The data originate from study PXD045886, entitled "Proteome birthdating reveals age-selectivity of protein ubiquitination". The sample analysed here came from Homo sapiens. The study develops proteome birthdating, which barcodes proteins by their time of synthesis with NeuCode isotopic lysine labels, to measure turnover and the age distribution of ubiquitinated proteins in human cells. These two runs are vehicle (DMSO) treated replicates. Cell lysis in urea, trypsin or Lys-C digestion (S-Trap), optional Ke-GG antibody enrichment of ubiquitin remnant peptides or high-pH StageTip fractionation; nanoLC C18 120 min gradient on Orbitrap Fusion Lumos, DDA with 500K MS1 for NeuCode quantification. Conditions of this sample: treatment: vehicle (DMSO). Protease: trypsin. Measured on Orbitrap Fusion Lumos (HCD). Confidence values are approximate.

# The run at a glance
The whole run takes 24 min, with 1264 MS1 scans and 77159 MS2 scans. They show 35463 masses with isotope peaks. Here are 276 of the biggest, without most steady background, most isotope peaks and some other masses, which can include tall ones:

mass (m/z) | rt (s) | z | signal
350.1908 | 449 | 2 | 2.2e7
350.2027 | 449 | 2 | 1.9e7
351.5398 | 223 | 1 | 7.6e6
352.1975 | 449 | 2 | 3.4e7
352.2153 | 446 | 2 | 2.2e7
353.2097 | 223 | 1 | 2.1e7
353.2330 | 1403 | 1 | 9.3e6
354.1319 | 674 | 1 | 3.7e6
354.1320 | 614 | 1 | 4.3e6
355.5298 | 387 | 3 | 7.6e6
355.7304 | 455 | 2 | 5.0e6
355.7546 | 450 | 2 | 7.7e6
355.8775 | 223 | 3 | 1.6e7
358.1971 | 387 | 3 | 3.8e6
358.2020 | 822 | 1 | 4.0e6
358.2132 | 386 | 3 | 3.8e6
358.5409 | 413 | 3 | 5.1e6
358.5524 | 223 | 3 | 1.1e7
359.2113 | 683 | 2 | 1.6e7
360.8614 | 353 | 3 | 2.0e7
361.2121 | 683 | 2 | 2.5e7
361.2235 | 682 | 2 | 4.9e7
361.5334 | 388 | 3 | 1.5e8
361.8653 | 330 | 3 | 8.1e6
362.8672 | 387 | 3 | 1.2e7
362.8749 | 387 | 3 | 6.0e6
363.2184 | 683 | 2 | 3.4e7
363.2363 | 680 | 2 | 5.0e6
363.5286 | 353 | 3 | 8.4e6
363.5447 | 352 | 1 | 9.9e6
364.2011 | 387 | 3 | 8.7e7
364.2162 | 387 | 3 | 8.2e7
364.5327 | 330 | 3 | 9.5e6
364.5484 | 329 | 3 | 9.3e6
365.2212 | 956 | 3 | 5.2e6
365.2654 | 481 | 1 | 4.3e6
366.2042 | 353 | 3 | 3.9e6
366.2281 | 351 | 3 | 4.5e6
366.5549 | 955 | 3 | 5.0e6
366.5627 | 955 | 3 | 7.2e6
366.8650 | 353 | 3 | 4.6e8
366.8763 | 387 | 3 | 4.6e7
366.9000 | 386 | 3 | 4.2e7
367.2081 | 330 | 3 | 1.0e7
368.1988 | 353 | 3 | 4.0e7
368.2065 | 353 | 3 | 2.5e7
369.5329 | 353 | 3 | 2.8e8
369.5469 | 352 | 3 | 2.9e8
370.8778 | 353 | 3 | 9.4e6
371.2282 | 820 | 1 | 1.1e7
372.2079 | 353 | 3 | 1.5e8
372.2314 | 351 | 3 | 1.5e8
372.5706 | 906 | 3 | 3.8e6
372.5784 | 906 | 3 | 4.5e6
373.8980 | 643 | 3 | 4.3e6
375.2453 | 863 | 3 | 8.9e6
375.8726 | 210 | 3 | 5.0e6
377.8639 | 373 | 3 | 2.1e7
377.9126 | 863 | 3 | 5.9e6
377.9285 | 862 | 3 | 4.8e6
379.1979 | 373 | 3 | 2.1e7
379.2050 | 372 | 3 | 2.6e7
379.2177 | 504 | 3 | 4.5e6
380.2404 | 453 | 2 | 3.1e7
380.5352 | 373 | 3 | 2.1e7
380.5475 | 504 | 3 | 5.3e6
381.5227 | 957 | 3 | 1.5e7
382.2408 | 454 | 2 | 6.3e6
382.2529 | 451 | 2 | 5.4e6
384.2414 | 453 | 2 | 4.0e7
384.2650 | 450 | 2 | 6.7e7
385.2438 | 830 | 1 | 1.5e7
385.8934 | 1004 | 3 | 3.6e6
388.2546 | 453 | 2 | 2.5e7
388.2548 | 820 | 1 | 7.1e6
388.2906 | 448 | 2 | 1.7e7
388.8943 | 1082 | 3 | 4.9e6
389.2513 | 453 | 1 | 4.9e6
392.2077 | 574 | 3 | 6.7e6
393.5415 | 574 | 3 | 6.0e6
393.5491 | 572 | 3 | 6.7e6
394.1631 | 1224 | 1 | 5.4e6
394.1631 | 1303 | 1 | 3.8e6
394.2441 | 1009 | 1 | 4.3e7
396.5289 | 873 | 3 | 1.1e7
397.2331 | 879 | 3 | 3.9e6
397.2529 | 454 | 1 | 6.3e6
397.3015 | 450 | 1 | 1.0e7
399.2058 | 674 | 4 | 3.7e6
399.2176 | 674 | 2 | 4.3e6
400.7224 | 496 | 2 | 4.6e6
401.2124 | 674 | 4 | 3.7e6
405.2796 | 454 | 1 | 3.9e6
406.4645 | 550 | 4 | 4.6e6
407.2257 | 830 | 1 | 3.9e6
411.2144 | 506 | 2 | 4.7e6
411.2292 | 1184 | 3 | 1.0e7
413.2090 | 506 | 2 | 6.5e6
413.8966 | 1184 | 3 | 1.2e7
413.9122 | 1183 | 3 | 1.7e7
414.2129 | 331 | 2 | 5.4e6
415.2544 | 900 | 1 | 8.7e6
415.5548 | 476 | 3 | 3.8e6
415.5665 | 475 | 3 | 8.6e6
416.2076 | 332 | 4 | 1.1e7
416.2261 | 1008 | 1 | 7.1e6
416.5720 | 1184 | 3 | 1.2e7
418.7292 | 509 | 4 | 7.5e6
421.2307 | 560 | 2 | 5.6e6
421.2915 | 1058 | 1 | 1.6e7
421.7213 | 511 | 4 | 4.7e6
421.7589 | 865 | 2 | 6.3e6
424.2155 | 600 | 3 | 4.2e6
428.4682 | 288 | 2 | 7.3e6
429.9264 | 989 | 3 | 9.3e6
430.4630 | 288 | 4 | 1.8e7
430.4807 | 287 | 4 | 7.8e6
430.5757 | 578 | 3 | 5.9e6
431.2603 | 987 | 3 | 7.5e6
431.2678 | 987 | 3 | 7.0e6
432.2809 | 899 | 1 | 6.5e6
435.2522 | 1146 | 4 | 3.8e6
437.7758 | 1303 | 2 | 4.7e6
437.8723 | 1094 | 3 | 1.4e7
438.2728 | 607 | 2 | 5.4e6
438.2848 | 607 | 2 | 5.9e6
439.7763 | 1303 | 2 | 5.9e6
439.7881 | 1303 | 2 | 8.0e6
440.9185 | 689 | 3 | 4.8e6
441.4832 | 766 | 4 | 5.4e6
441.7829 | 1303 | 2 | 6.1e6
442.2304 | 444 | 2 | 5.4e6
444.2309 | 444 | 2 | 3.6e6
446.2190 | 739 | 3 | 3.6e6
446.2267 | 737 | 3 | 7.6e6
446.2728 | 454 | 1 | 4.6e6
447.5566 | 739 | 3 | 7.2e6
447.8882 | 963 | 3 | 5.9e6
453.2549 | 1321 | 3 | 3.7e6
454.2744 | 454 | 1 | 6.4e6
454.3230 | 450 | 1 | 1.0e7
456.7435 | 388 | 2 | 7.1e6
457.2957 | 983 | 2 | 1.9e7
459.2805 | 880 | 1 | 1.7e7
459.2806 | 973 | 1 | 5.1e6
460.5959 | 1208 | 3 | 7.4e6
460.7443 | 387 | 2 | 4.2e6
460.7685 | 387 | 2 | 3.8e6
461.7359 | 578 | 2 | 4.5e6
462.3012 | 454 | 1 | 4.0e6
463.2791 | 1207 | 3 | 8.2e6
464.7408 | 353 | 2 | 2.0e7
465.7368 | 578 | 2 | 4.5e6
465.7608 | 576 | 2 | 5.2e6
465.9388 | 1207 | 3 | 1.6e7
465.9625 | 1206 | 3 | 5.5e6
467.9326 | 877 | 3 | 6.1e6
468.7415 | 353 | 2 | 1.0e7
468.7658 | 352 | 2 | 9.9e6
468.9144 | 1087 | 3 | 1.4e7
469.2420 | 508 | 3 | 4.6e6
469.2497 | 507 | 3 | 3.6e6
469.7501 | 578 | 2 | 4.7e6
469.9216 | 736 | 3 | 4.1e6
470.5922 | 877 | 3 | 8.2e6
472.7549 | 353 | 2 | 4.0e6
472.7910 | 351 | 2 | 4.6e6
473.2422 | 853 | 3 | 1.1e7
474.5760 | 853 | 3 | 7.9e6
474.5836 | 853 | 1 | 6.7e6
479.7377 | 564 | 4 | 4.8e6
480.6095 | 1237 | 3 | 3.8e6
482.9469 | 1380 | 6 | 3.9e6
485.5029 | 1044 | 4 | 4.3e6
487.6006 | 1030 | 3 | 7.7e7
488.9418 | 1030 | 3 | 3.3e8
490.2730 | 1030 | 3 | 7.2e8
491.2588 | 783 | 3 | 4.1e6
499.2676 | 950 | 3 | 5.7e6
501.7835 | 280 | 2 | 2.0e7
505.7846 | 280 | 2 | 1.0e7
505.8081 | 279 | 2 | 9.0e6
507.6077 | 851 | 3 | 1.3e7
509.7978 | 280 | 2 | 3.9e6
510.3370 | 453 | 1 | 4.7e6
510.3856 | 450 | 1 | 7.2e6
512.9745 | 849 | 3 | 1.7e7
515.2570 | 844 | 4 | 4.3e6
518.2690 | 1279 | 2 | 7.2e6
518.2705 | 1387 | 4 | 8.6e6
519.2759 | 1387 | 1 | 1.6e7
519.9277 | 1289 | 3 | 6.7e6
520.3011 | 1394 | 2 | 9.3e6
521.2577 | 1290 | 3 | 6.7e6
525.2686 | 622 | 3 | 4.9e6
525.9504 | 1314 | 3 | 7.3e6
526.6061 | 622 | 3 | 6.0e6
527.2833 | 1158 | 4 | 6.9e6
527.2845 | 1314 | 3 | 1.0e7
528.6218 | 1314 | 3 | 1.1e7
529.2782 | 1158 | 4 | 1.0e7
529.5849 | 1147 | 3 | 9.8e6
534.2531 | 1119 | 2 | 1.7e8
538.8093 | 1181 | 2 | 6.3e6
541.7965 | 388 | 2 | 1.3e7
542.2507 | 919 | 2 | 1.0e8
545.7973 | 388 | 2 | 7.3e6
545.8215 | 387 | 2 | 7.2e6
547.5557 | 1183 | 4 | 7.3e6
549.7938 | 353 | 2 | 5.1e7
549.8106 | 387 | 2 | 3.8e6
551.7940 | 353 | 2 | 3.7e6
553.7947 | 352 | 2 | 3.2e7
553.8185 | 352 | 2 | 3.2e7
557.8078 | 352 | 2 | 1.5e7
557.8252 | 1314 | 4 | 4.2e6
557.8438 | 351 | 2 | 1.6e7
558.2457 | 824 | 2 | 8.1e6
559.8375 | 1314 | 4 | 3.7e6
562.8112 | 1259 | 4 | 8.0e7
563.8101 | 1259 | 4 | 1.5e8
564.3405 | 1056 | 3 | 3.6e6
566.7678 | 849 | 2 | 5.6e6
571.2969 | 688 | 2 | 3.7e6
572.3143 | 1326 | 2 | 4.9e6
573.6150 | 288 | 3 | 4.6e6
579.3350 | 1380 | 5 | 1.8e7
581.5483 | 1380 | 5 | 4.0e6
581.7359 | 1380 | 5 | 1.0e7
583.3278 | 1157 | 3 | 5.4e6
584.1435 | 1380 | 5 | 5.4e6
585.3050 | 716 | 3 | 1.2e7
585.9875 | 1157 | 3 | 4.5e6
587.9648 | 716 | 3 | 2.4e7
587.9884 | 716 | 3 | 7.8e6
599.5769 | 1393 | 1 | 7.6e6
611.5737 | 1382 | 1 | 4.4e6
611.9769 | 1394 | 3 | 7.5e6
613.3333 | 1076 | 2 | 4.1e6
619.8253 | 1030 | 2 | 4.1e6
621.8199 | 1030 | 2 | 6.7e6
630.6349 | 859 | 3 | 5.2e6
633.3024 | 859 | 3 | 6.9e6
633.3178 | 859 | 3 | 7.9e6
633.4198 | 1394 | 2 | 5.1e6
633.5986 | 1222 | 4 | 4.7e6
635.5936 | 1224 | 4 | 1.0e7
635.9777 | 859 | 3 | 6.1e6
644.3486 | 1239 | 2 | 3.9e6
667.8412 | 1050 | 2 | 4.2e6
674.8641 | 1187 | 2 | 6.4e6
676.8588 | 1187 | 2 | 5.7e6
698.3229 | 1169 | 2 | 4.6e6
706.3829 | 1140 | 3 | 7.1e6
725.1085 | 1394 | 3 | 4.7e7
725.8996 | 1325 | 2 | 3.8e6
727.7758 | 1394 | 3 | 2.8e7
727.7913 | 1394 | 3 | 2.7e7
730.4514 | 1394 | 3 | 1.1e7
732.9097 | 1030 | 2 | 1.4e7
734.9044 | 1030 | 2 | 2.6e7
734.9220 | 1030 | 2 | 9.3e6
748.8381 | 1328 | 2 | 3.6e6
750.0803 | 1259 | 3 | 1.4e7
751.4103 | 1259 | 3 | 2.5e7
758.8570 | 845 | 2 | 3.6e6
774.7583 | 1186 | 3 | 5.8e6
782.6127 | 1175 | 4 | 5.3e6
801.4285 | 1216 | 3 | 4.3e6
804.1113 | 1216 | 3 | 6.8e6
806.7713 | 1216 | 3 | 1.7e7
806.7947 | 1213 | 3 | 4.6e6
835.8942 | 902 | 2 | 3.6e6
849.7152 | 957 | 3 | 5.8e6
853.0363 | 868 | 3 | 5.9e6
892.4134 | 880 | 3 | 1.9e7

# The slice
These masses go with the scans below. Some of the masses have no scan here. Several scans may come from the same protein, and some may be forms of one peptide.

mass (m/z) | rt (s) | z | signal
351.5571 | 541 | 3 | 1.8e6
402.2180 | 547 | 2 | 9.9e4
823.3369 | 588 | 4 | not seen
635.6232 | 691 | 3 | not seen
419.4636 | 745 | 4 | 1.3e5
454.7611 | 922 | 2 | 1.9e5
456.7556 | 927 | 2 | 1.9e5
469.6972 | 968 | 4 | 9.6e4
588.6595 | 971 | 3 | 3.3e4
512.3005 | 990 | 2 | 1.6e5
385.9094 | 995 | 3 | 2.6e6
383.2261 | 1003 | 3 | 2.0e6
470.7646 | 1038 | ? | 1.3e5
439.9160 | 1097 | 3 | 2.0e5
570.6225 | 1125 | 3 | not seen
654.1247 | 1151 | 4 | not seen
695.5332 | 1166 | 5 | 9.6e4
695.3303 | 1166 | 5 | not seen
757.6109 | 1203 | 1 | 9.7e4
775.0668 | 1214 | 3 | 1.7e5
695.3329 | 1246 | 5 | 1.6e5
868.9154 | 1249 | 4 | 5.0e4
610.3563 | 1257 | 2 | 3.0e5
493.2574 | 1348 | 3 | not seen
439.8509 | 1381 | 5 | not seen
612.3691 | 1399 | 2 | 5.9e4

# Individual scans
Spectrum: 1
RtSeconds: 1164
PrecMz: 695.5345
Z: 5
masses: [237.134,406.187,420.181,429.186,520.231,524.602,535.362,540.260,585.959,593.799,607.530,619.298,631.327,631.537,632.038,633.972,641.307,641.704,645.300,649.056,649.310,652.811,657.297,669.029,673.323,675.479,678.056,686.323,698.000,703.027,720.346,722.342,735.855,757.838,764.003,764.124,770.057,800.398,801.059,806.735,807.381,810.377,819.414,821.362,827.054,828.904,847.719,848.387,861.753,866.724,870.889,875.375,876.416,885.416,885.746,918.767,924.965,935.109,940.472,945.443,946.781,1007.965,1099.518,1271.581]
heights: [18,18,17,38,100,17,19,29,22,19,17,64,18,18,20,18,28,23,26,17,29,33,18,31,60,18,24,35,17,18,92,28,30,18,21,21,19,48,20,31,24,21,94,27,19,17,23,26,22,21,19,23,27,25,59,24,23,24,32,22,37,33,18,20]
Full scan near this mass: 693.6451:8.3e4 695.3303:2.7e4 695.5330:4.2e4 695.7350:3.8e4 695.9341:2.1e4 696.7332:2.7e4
Peaks accounted for:
406.187: y3
520.231: y4
619.298: y5
720.346: y6
819.414: y7
540.260: b5
641.307: b6
875.375: b8
847.719: b22^3+
885.416: b23^3+
429.186: b8-H2O^2+
885.746: b23^3+ 13C
Rank 1: HGMTLTSM[+15.9949]YQNSNIQIHHYPNGIVTVNC[+57.0215]AR via the M+1 peak
Estimated confidence: 0.75
Alternative assignments: HGMTLTSM[+15.9949]YQNSNIQIHHYPN[+0.9840]GIVTVNC[+57.0215]AR - 0.10; none of these - 0.15
A deamidated peptide is hard to tell from a heavier isotope of the unmodified one.

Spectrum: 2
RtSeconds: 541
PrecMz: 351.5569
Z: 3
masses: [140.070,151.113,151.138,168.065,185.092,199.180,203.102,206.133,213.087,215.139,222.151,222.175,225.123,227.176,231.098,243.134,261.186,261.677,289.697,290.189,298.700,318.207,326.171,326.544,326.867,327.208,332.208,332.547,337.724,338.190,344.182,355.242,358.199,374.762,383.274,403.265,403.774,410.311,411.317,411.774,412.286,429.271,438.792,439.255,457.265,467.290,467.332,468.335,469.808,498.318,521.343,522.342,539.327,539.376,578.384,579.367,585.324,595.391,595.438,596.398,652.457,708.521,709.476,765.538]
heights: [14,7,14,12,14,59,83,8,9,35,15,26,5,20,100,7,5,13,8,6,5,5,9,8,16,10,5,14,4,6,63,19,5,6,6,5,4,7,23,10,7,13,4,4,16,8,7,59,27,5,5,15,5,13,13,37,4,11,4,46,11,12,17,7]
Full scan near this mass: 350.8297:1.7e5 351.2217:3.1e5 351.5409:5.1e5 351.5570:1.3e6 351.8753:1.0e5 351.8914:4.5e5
Peaks accounted for: nothing assigned
Rank 1: unidentified

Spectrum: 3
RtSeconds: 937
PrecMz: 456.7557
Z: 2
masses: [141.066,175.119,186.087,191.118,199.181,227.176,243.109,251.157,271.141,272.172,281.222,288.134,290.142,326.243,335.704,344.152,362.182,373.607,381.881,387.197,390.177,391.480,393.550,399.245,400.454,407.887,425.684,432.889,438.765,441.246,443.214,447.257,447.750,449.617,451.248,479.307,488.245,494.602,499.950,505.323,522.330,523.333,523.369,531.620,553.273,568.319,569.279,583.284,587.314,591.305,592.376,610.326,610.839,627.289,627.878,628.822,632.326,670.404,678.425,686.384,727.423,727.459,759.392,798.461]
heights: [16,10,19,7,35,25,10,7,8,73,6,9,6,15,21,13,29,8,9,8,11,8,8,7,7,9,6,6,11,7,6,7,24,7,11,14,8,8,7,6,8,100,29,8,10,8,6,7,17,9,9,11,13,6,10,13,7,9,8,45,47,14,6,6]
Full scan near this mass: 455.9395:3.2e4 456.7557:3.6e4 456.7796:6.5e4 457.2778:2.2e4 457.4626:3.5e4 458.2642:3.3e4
Peaks accounted for:
523.333: y5
670.404: y6
335.704: y6^2+
727.423: y7
798.461: y8
186.087: b3
243.109: b4
390.177: b5
505.323: y5-H2O
627.289: b8-H2O
362.182: a5
447.750: p-H2O^2+
Rank 1: GGAGFPTGLK[+8.0142]
Estimated confidence: 0.70
Alternative assignments: none of these - 0.30

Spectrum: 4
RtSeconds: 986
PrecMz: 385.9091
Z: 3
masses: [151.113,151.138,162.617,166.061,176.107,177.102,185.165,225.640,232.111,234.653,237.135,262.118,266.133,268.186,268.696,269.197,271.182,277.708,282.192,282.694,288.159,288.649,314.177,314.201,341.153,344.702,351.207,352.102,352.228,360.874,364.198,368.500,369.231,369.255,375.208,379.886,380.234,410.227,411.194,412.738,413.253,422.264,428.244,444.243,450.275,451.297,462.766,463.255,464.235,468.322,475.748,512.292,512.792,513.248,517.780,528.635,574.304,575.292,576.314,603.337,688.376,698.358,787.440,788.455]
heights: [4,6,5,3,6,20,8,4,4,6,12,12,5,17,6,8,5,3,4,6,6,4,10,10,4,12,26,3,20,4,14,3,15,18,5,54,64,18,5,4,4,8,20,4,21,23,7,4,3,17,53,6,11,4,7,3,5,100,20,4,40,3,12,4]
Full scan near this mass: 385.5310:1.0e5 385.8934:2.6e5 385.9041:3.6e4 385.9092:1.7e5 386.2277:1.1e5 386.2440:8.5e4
Peaks accounted for:
151.138: y1
314.201: y2
428.244: y3
288.159: y4^2+
344.702: y5^2+
462.766: y7^2+
369.255: b3
468.322: b4
352.228: b3-NH3
451.297: b4-NH3
282.694: b5-NH3^2+
413.253: b7-NH3^2+
380.234: p-NH3^3+
Rank 1: K[+4.0251]VHVIFNYK[+4.0251]
Estimated confidence: 0.99

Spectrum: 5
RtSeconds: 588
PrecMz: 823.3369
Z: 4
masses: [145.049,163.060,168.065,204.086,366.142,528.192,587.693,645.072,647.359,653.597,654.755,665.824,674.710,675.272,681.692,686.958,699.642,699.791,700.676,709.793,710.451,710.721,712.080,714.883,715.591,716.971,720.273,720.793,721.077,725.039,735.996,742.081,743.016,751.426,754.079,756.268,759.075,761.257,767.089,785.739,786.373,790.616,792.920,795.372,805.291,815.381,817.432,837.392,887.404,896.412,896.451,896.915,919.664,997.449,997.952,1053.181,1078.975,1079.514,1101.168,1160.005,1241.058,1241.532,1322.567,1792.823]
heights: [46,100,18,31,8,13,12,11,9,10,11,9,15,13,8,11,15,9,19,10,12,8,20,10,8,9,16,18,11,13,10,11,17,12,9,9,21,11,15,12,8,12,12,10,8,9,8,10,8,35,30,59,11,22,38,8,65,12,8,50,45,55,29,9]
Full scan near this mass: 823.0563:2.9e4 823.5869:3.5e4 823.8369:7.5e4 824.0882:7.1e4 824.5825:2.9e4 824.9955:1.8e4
Peaks accounted for:
1241.532: y10
Rank 1: GC[+57.0215]ATASM[+15.9949]C[+57.0215]QHAHLGDAFSMNHIDVSC[+57.0215]C[+57.0215]TK[+8.0142]
Estimated confidence: 0.15
Alternative assignments: GC[+57.0215]ATASMC[+57.0215]QHAHLGDAFSM[+15.9949]NHIDVSC[+57.0215]C[+57.0215]TK[+8.0142] - 0.15; none of these - 0.70
The peaks do not settle the modification site.

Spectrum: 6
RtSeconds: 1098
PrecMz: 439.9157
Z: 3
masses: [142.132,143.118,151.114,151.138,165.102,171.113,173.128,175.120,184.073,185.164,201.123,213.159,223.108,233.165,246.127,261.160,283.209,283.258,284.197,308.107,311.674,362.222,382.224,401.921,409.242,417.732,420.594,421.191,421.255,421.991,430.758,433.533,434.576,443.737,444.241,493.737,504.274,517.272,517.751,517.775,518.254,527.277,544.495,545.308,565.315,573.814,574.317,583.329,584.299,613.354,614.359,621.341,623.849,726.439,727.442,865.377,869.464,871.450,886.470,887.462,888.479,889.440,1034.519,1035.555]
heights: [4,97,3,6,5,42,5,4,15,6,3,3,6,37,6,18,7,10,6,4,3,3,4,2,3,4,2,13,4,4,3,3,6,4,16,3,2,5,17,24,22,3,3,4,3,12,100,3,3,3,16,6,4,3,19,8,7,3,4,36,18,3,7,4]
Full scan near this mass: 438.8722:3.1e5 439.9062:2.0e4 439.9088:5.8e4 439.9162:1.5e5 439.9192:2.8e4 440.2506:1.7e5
Peaks accounted for:
151.138: y1
283.258: y2
142.132: y2^2+
614.359: y5
727.442: y6
444.241: y7^2+
517.775: y8^2+
574.317: y9^2+
623.849: y10^2+
171.113: b2
284.197: b3
584.299: b10^2+
869.464: y7-H2O
565.315: y9-H2O^2+
143.118: a2
173.128: LS-CO internal
185.164: VL-CO internal
201.123: LS internal
213.159: VL internal
233.165: LF-CO internal
261.160: LF internal
308.107: FC[+57.0215] internal
421.191: LFC[+57.0215] internal
Rank 1: AVLFC[+57.0215]LSEDK[+4.0251]K[+4.0251]
Estimated confidence: 0.99

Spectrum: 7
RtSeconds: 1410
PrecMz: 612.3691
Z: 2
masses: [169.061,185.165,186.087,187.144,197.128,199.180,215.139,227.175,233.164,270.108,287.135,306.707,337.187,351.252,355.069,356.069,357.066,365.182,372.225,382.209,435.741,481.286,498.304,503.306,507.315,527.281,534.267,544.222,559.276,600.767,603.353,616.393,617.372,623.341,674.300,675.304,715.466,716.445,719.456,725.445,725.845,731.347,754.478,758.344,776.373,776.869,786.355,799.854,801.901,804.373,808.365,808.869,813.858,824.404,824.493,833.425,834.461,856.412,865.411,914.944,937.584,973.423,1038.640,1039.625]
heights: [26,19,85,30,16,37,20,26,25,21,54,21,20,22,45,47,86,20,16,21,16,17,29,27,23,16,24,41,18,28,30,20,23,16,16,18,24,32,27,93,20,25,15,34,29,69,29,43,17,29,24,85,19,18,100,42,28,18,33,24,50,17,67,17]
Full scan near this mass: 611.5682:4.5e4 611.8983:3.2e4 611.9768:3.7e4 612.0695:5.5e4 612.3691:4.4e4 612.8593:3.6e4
Peaks accounted for:
351.252: y3
725.445: y6
937.584: y8
1038.640: y9
186.087: b2
287.135: b3
481.286: y4-NH3
169.061: b2-NH3
270.108: b3-NH3
382.209: b4-H2O
603.353: p-H2O^2+
Rank 1: GQTLVVQFTVK[+4.0251]
Estimated confidence: 0.50
Alternative assignments: none of these - 0.50

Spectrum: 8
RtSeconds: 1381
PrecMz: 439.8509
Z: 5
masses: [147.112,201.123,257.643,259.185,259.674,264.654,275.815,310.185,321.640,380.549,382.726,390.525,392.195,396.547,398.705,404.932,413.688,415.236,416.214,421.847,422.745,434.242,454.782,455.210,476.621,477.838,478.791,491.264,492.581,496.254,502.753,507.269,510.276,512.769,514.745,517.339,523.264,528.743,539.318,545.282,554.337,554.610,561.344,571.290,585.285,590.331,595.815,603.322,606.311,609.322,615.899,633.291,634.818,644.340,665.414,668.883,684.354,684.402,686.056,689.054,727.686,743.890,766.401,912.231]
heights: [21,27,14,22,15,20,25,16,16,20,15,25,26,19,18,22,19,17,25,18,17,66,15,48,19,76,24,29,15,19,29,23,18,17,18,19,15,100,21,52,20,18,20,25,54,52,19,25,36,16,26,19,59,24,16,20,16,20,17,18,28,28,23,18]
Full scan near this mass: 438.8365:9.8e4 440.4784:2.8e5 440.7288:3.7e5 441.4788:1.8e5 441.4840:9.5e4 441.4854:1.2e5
Peaks accounted for: nothing assigned
Rank 1: unassigned

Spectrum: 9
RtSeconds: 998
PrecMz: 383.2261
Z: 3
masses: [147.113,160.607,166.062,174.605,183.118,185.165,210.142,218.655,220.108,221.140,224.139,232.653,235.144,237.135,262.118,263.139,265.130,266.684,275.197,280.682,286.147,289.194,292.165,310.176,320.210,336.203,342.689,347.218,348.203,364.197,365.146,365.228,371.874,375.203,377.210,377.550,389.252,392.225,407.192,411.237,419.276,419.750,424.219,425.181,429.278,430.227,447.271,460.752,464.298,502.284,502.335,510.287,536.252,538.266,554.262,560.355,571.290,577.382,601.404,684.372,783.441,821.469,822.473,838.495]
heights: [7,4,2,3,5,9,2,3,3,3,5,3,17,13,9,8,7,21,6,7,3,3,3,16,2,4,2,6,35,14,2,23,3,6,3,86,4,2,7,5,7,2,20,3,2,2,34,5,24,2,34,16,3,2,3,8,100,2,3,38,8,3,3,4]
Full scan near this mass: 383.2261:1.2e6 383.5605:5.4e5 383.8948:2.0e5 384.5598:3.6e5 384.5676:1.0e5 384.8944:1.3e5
Peaks accounted for:
147.113: y1
310.176: y2
424.219: y3
571.290: y4
286.147: y4^2+
684.372: y5
342.689: y5^2+
783.441: y6
392.225: y6^2+
460.752: y7^2+
510.287: y8^2+
365.228: b3
183.118: b3^2+
464.298: b4
232.653: b4^2+
577.382: b5
289.194: b5^2+
838.495: b7
419.750: b7^2+
292.165: y2-H2O
407.192: y3-NH3
554.262: y4-NH3
347.218: b3-H2O
348.203: b3-NH3
174.605: b3-NH3^2+
447.271: b4-NH3
224.139: b4-NH3^2+
560.355: b5-NH3
280.682: b5-NH3^2+
821.469: b7-NH3
411.237: b7-NH3^2+
377.550: p-NH3^3+
237.135: VH internal
262.118: FN internal
336.203: VHV internal
375.203: IFN internal
425.181: FNY internal
538.266: IFNY internal
Rank 1: KVHVIFNYK
Estimated confidence: 0.99

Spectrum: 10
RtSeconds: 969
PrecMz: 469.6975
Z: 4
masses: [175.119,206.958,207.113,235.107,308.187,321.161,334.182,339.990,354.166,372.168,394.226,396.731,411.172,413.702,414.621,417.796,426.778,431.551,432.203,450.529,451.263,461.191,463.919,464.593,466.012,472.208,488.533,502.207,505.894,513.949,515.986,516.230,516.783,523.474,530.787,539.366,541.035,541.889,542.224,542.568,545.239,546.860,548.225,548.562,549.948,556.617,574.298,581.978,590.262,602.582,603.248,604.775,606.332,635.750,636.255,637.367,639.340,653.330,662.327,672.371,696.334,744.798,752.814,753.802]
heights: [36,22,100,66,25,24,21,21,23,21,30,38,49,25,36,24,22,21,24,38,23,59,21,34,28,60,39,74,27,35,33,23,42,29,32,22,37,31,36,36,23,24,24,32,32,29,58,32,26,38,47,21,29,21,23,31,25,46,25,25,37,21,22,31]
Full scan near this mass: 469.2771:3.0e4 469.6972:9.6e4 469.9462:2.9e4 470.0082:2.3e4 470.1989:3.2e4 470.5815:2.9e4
Peaks accounted for:
175.119: y1
472.208: y3
603.248: y4
635.750: y9^2+
502.207: y11^3+
411.172: y12^4+
235.107: b2
372.168: b3
207.113: a2
636.255: y9^2+ 13C
Rank 1: AYHPHC[+57.0215]FTC[+57.0215]VMC[+57.0215]HR
Estimated confidence: 0.90

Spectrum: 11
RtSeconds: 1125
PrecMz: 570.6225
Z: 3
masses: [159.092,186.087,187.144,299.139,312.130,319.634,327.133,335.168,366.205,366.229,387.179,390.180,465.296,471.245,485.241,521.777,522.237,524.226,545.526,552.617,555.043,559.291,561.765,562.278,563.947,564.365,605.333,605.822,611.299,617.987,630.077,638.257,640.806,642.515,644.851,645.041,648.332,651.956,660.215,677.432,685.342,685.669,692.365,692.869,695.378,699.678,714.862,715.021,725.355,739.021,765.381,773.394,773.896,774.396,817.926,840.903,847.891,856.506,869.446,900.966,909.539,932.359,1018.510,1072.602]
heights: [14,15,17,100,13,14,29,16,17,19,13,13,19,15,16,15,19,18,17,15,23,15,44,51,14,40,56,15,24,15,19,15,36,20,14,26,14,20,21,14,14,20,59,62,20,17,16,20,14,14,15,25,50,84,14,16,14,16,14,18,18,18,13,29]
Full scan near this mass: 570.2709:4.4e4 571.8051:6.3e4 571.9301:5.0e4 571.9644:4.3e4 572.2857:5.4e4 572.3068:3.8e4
Peaks accounted for:
366.229: y3
465.296: y4
564.365: y5
909.539: y8
1072.602: y9
605.333: y10^2+
692.365: y12^2+
773.896: y13^2+
327.133: b2
638.257: b5
319.634: b5^2+
932.359: b7
765.381: y13-NH3^2+
299.139: a2
312.130: SSH internal
692.869: y12^2+ 13C
774.396: y13^2+ 13C
Rank 1: YYSSHYMTLVVQSK[+4.0251]
Estimated confidence: 0.99

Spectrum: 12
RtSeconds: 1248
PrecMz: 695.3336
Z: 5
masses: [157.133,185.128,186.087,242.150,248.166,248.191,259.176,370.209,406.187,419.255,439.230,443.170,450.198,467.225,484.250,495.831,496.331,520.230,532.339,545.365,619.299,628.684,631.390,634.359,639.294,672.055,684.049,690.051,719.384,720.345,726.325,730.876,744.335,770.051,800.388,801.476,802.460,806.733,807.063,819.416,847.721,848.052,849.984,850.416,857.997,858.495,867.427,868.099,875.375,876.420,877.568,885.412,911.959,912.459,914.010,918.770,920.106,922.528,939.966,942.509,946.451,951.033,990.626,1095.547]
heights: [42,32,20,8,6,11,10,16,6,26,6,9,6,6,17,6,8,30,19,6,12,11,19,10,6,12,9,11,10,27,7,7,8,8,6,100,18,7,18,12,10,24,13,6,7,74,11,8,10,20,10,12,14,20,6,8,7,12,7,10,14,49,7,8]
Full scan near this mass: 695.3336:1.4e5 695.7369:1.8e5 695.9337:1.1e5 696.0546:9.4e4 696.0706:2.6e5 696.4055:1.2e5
Peaks accounted for:
406.187: y3
520.230: y4
619.299: y5
720.345: y6
819.416: y7
939.966: y16^2+
443.170: b4
744.335: b7
875.375: b8
847.721: b22^3+
885.412: b23^3+
867.427: y15-NH3^2+
639.294: b6-H2O
726.325: b7-H2O
848.052: b22^3+ 13C
Rank 1: HGM[+15.9949]TLTSMYQNSNIQIHHYPNGIVTVNC[+57.0215]AR
Estimated confidence: 0.90

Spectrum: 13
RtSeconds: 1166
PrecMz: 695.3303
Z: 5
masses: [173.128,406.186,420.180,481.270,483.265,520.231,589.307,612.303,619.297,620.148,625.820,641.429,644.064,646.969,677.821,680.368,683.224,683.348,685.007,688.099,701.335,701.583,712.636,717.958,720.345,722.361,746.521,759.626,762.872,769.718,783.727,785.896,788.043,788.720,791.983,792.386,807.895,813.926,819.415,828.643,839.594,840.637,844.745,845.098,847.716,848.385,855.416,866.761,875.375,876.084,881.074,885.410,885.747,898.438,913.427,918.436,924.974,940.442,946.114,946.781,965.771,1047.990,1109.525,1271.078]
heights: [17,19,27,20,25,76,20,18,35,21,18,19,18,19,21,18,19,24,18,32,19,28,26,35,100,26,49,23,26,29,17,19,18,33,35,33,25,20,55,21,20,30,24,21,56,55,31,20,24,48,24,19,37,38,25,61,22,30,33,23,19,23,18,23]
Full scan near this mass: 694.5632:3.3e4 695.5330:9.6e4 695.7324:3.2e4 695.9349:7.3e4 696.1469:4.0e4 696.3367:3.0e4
Peaks accounted for:
406.186: y3
520.231: y4
619.297: y5
720.345: y6
819.415: y7
769.718: y20^3+
866.761: y22^3+
875.375: b8
1271.078: b22^2+
847.716: b22^3+
885.410: b23^3+
885.747: b23^3+ 13C
Rank 1: HGMTLTSM[+15.9949]YQNSNIQIHHYPNGIVTVNC[+57.0215]AR
Estimated confidence: 0.50
Alternative assignments: HGM[+15.9949]TLTSMYQNSNIQIHHYPNGIVTVNC[+57.0215]AR - 0.40
The peaks do not settle the modification site.

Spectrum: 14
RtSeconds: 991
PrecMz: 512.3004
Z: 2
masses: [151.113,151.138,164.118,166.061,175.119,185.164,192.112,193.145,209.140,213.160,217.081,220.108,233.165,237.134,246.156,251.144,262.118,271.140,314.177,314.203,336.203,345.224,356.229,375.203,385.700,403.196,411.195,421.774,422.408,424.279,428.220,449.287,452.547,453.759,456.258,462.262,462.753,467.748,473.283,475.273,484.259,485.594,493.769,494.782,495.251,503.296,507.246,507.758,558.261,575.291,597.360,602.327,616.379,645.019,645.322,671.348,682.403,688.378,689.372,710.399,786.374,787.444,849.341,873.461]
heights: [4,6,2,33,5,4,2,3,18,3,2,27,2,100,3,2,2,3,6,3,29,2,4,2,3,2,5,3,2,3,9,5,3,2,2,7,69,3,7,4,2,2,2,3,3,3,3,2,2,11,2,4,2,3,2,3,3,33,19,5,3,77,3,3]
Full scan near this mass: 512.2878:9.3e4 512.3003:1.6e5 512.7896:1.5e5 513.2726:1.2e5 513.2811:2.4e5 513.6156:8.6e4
Relative to scan 4, this peptide measures about 132.12 Da lighter. The peaks in common include that scan's y1 and y2. Moved by the same mass: that scan's b3 to 237.134 (b2 here), b4 to 336.203 (b3 here).
Peaks accounted for:
151.138: y1
314.203: y2
237.134: b2
336.203: b3
449.287: b4
710.399: b6
873.461: b7
209.140: a2
682.403: a6
503.296: p-H2O^2+
375.203: IFN internal
Rank 1: VHVIFNYK[+4.0251]
Estimated confidence: 0.98

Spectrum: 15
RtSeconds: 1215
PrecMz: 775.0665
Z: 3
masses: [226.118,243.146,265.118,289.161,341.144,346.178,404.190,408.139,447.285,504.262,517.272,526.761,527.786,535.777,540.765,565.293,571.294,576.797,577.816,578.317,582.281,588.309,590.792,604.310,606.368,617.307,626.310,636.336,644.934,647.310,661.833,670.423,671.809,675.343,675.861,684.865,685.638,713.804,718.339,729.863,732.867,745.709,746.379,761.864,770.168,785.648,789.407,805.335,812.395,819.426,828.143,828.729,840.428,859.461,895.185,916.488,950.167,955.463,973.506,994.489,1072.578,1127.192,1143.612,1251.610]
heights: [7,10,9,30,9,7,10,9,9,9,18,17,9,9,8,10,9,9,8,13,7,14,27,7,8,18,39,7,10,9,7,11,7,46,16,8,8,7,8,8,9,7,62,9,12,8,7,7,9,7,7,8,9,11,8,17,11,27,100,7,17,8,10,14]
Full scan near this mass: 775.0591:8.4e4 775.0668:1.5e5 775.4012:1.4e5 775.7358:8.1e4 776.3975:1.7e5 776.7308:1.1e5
Peaks accounted for: nothing assigned
Rank 1: unknown

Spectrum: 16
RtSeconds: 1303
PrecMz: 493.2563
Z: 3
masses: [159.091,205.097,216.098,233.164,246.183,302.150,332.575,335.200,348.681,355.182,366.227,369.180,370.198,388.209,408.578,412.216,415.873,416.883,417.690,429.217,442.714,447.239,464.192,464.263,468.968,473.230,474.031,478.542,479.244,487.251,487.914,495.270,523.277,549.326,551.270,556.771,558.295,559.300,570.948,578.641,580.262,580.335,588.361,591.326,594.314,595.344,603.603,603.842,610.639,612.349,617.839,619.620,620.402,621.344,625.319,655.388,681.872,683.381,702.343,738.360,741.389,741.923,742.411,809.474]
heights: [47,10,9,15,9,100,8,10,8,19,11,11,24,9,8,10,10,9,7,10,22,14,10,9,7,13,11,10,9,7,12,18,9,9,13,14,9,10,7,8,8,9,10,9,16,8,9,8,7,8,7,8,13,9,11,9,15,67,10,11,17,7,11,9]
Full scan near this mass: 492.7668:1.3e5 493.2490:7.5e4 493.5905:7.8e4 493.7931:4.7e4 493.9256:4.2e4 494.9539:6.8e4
Peaks accounted for:
366.227: y3
495.270: y4
388.209: b3
551.270: b4
369.180: b5^2+
442.714: b6^2+
556.771: b8^2+
370.198: b3-H2O
523.277: a4
487.251: p-H2O^3+
159.091: W immonium
Rank 1: HLHYWFVESQK[+4.0251]
Estimated confidence: 0.99

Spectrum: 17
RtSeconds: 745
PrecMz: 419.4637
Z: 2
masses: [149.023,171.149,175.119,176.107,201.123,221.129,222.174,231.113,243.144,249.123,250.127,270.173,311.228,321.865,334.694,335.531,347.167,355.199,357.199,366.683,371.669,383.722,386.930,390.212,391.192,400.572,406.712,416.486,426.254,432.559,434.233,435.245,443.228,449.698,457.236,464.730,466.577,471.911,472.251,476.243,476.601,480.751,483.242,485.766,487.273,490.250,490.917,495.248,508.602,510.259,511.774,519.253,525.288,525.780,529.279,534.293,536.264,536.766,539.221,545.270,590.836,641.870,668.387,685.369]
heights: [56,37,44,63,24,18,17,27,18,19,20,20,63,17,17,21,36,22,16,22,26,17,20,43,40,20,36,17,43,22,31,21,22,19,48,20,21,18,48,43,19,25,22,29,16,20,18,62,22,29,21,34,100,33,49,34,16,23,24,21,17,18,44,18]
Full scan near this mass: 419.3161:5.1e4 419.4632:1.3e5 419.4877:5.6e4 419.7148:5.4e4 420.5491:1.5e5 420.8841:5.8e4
Peaks accounted for: nothing assigned
Rank 1: no peptide assigned

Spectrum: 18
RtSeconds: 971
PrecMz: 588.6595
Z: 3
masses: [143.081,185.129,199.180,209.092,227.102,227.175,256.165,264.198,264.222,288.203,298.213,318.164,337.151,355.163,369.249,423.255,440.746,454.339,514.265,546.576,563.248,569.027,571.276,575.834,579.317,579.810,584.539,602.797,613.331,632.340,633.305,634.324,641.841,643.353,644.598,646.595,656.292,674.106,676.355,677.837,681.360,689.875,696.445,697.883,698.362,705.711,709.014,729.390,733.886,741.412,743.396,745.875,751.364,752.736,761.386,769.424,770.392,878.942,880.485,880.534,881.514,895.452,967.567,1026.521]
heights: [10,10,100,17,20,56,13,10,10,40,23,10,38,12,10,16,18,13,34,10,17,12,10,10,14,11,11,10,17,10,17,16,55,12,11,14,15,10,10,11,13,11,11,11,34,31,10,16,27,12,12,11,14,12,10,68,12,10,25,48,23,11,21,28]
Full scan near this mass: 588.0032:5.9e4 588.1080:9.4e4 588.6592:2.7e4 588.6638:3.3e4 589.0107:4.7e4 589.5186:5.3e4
Peaks accounted for: nothing assigned
Rank 1: none found

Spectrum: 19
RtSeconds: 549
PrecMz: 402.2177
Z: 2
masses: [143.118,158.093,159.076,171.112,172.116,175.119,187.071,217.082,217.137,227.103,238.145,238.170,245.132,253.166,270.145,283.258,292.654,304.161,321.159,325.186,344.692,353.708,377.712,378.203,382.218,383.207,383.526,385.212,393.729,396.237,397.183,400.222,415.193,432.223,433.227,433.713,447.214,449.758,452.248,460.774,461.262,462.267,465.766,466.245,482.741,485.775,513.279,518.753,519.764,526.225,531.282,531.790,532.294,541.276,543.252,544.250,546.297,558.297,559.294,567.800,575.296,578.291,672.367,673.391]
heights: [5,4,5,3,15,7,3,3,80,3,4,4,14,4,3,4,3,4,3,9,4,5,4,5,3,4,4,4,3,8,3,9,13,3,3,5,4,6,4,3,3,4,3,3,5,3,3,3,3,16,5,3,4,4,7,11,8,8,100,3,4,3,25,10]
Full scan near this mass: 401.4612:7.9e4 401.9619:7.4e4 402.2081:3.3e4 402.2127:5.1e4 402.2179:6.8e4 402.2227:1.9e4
Peaks accounted for:
238.170: y2
396.237: y4
559.294: y5
245.132: b2
217.137: a2
Rank 1: MIYASSK[+4.0251]
Estimated confidence: 0.75
Alternative assignments: none of these - 0.25

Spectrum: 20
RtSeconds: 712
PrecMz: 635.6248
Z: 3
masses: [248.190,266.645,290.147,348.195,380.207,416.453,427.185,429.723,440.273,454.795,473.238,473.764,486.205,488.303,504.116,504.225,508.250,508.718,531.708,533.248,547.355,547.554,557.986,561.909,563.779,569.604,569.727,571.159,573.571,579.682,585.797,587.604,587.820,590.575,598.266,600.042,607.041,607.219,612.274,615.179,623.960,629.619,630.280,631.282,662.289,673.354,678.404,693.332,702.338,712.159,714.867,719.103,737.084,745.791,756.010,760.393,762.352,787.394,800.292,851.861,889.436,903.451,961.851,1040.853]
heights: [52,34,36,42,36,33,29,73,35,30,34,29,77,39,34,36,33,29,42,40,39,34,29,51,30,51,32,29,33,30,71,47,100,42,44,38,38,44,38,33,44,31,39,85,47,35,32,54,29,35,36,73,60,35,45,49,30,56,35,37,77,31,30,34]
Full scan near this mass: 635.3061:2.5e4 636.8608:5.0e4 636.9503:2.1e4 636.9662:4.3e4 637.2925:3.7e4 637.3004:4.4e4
Peaks accounted for:
290.147: y2
266.645: y3^2+
760.393: y5
889.436: y6
508.250: b4
693.332: b6
427.185: b7^2+
508.718: b8^2+
629.619: p-H2O^3+
Rank 1: HELQANC[+57.0215]YEEVK[+114.0429]DR
Estimated confidence: 0.99

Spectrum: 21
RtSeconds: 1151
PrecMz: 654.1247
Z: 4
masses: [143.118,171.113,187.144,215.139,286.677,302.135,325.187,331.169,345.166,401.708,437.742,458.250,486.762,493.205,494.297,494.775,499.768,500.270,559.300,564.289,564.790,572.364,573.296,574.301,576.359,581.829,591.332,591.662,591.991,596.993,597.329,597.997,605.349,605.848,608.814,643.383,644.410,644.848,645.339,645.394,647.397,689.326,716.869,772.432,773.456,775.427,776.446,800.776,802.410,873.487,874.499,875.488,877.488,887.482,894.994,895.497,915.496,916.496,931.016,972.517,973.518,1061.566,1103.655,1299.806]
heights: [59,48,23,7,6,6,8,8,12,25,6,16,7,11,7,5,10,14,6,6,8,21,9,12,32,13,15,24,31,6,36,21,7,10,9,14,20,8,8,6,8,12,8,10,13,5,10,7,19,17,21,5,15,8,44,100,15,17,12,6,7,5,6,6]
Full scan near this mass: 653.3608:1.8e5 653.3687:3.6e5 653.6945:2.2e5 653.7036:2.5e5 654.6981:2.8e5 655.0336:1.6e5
Peaks accounted for:
773.456: y6
874.499: y7
494.297: y8^2+
325.187: b3
802.410: b8
Rank 1: VQPEPPPGVSAQHR[+10.0083]K[+8.0142]LTLAQLYR[+10.0083]
Estimated confidence: 0.45
Alternative assignments: none of these - 0.55

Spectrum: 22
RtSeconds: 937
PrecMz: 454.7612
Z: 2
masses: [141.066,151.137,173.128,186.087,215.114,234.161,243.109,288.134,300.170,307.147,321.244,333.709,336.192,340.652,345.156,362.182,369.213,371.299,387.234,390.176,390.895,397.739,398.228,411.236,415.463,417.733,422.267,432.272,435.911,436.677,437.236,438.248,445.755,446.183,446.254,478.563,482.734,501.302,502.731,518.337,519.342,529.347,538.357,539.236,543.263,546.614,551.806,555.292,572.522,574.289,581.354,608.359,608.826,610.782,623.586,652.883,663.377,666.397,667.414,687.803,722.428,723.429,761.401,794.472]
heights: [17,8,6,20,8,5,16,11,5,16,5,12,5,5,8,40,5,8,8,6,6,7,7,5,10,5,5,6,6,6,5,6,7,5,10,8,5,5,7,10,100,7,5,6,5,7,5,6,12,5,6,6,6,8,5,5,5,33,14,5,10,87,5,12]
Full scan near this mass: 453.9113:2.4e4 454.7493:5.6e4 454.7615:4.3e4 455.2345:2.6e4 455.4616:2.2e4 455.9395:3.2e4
Peaks accounted for:
151.137: y1
321.244: y3
519.342: y5
333.709: y6^2+
723.429: y7
794.472: y8
397.739: y8^2+
186.087: b3
243.109: b4
390.176: b5
417.733: y9-NH3^2+
215.114: a4
362.182: a5
445.755: p-H2O^2+
369.213: PTGL internal
Rank 1: GGAGFPTGLK[+4.0251]
Estimated confidence: 0.99

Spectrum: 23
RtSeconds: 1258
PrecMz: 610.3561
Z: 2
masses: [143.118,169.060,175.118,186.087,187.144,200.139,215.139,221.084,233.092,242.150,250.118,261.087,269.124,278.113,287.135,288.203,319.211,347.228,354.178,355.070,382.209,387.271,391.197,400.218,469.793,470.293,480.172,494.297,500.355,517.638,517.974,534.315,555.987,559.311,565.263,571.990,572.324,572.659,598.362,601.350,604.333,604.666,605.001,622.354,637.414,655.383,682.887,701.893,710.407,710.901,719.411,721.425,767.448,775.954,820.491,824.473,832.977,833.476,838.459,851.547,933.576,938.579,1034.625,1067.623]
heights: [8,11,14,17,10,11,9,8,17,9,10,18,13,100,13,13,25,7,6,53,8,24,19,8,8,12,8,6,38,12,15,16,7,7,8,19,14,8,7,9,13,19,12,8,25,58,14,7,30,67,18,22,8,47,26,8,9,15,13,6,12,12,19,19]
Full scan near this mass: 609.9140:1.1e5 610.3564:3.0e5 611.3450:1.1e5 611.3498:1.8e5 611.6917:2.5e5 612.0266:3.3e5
Peaks accounted for:
347.228: y3
494.297: y4
622.354: y5
721.425: y6
820.491: y7
933.576: y8
1034.625: y9
186.087: b2
287.135: b3
400.218: b4
169.060: b2-NH3
269.124: b3-H2O
382.209: b4-H2O
601.350: p-H2O^2+
Rank 1: GQTLVVQFTVK
Estimated confidence: 0.99

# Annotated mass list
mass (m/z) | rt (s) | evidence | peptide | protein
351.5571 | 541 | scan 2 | unassigned | -
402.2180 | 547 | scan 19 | MIYASSK[+4.0251] (uncertain) | CFL1 (or a close relative), if the peptide is right
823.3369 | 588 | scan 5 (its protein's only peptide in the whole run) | GC[+57.0215]ATASM[+15.9949]C[+57.0215]QHAHLGDAFSMNHIDVSC[+57.0215]C[+57.0215]TK[+8.0142] (only a guess) | PLAUR, if the peptide is right (rests on one peptide)
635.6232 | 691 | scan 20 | HELQANC[+57.0215]YEEVK[+114.0429]DR | CFL1
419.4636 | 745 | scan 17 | unassigned | -
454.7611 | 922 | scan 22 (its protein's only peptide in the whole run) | GGAGFPTGLK[+4.0251] | NDUFV1 (rests on one peptide)
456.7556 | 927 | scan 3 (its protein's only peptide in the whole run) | GGAGFPTGLK[+8.0142] (uncertain) | NDUFV1, if the peptide is right (rests on one peptide)
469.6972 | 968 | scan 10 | AYHPHC[+57.0215]FTC[+57.0215]VMC[+57.0215]HR | LPP
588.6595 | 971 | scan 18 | unassigned | -
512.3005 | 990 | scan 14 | VHVIFNYK[+4.0251] | CALR
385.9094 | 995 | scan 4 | K[+4.0251]VHVIFNYK[+4.0251] | CALR
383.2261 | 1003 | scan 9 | KVHVIFNYK | CALR
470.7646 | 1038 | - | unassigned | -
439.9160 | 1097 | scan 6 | AVLFC[+57.0215]LSEDK[+4.0251]K[+4.0251] | CFL1
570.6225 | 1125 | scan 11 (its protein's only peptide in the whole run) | YYSSHYMTLVVQSK[+4.0251] | NRDC (rests on one peptide)
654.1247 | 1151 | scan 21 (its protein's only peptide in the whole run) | VQPEPPPGVSAQHR[+10.0083]K[+8.0142]LTLAQLYR[+10.0083] (only a guess) | PLEKHG5, if the peptide is right (rests on one peptide)
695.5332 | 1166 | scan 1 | HGMTLTSM[+15.9949]YQNSNIQIHHYPNGIVTVNC[+57.0215]AR via the M+1 peak (uncertain) | TGFBI
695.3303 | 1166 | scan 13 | HGMTLTSM[+15.9949]YQNSNIQIHHYPNGIVTVNC[+57.0215]AR (site uncertain) | TGFBI
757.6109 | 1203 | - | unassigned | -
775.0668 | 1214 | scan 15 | unassigned | -
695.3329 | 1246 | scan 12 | HGM[+15.9949]TLTSMYQNSNIQIHHYPNGIVTVNC[+57.0215]AR | TGFBI
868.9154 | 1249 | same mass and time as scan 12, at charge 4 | HGM[+15.9949]TLTSMYQNSNIQIHHYPNGIVTVNC[+57.0215]AR | TGFBI
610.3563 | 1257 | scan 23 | GQTLVVQFTVK | CALR
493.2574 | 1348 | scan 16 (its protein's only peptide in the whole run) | HLHYWFVESQK[+4.0251] | CTSA (rests on one peptide)
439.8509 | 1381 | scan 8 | unassigned | -
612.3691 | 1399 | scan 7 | GQTLVVQFTVK[+4.0251] (only a guess) | CALR, if the peptide is right

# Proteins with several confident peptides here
- Scans 4, 9, 14 and 23: 3 peptides of Calreticulin (CALR, P27797). These scans cover residues 88-98 and 143-151 of its 417 residues. Scan 7 may belong here too.
- Scans 6 and 20: 2 peptides of Cofilin-1 (CFL1, P23528). These scans cover residues 35-45 and 133-146 of its 166 residues. Scan 19 may belong here too.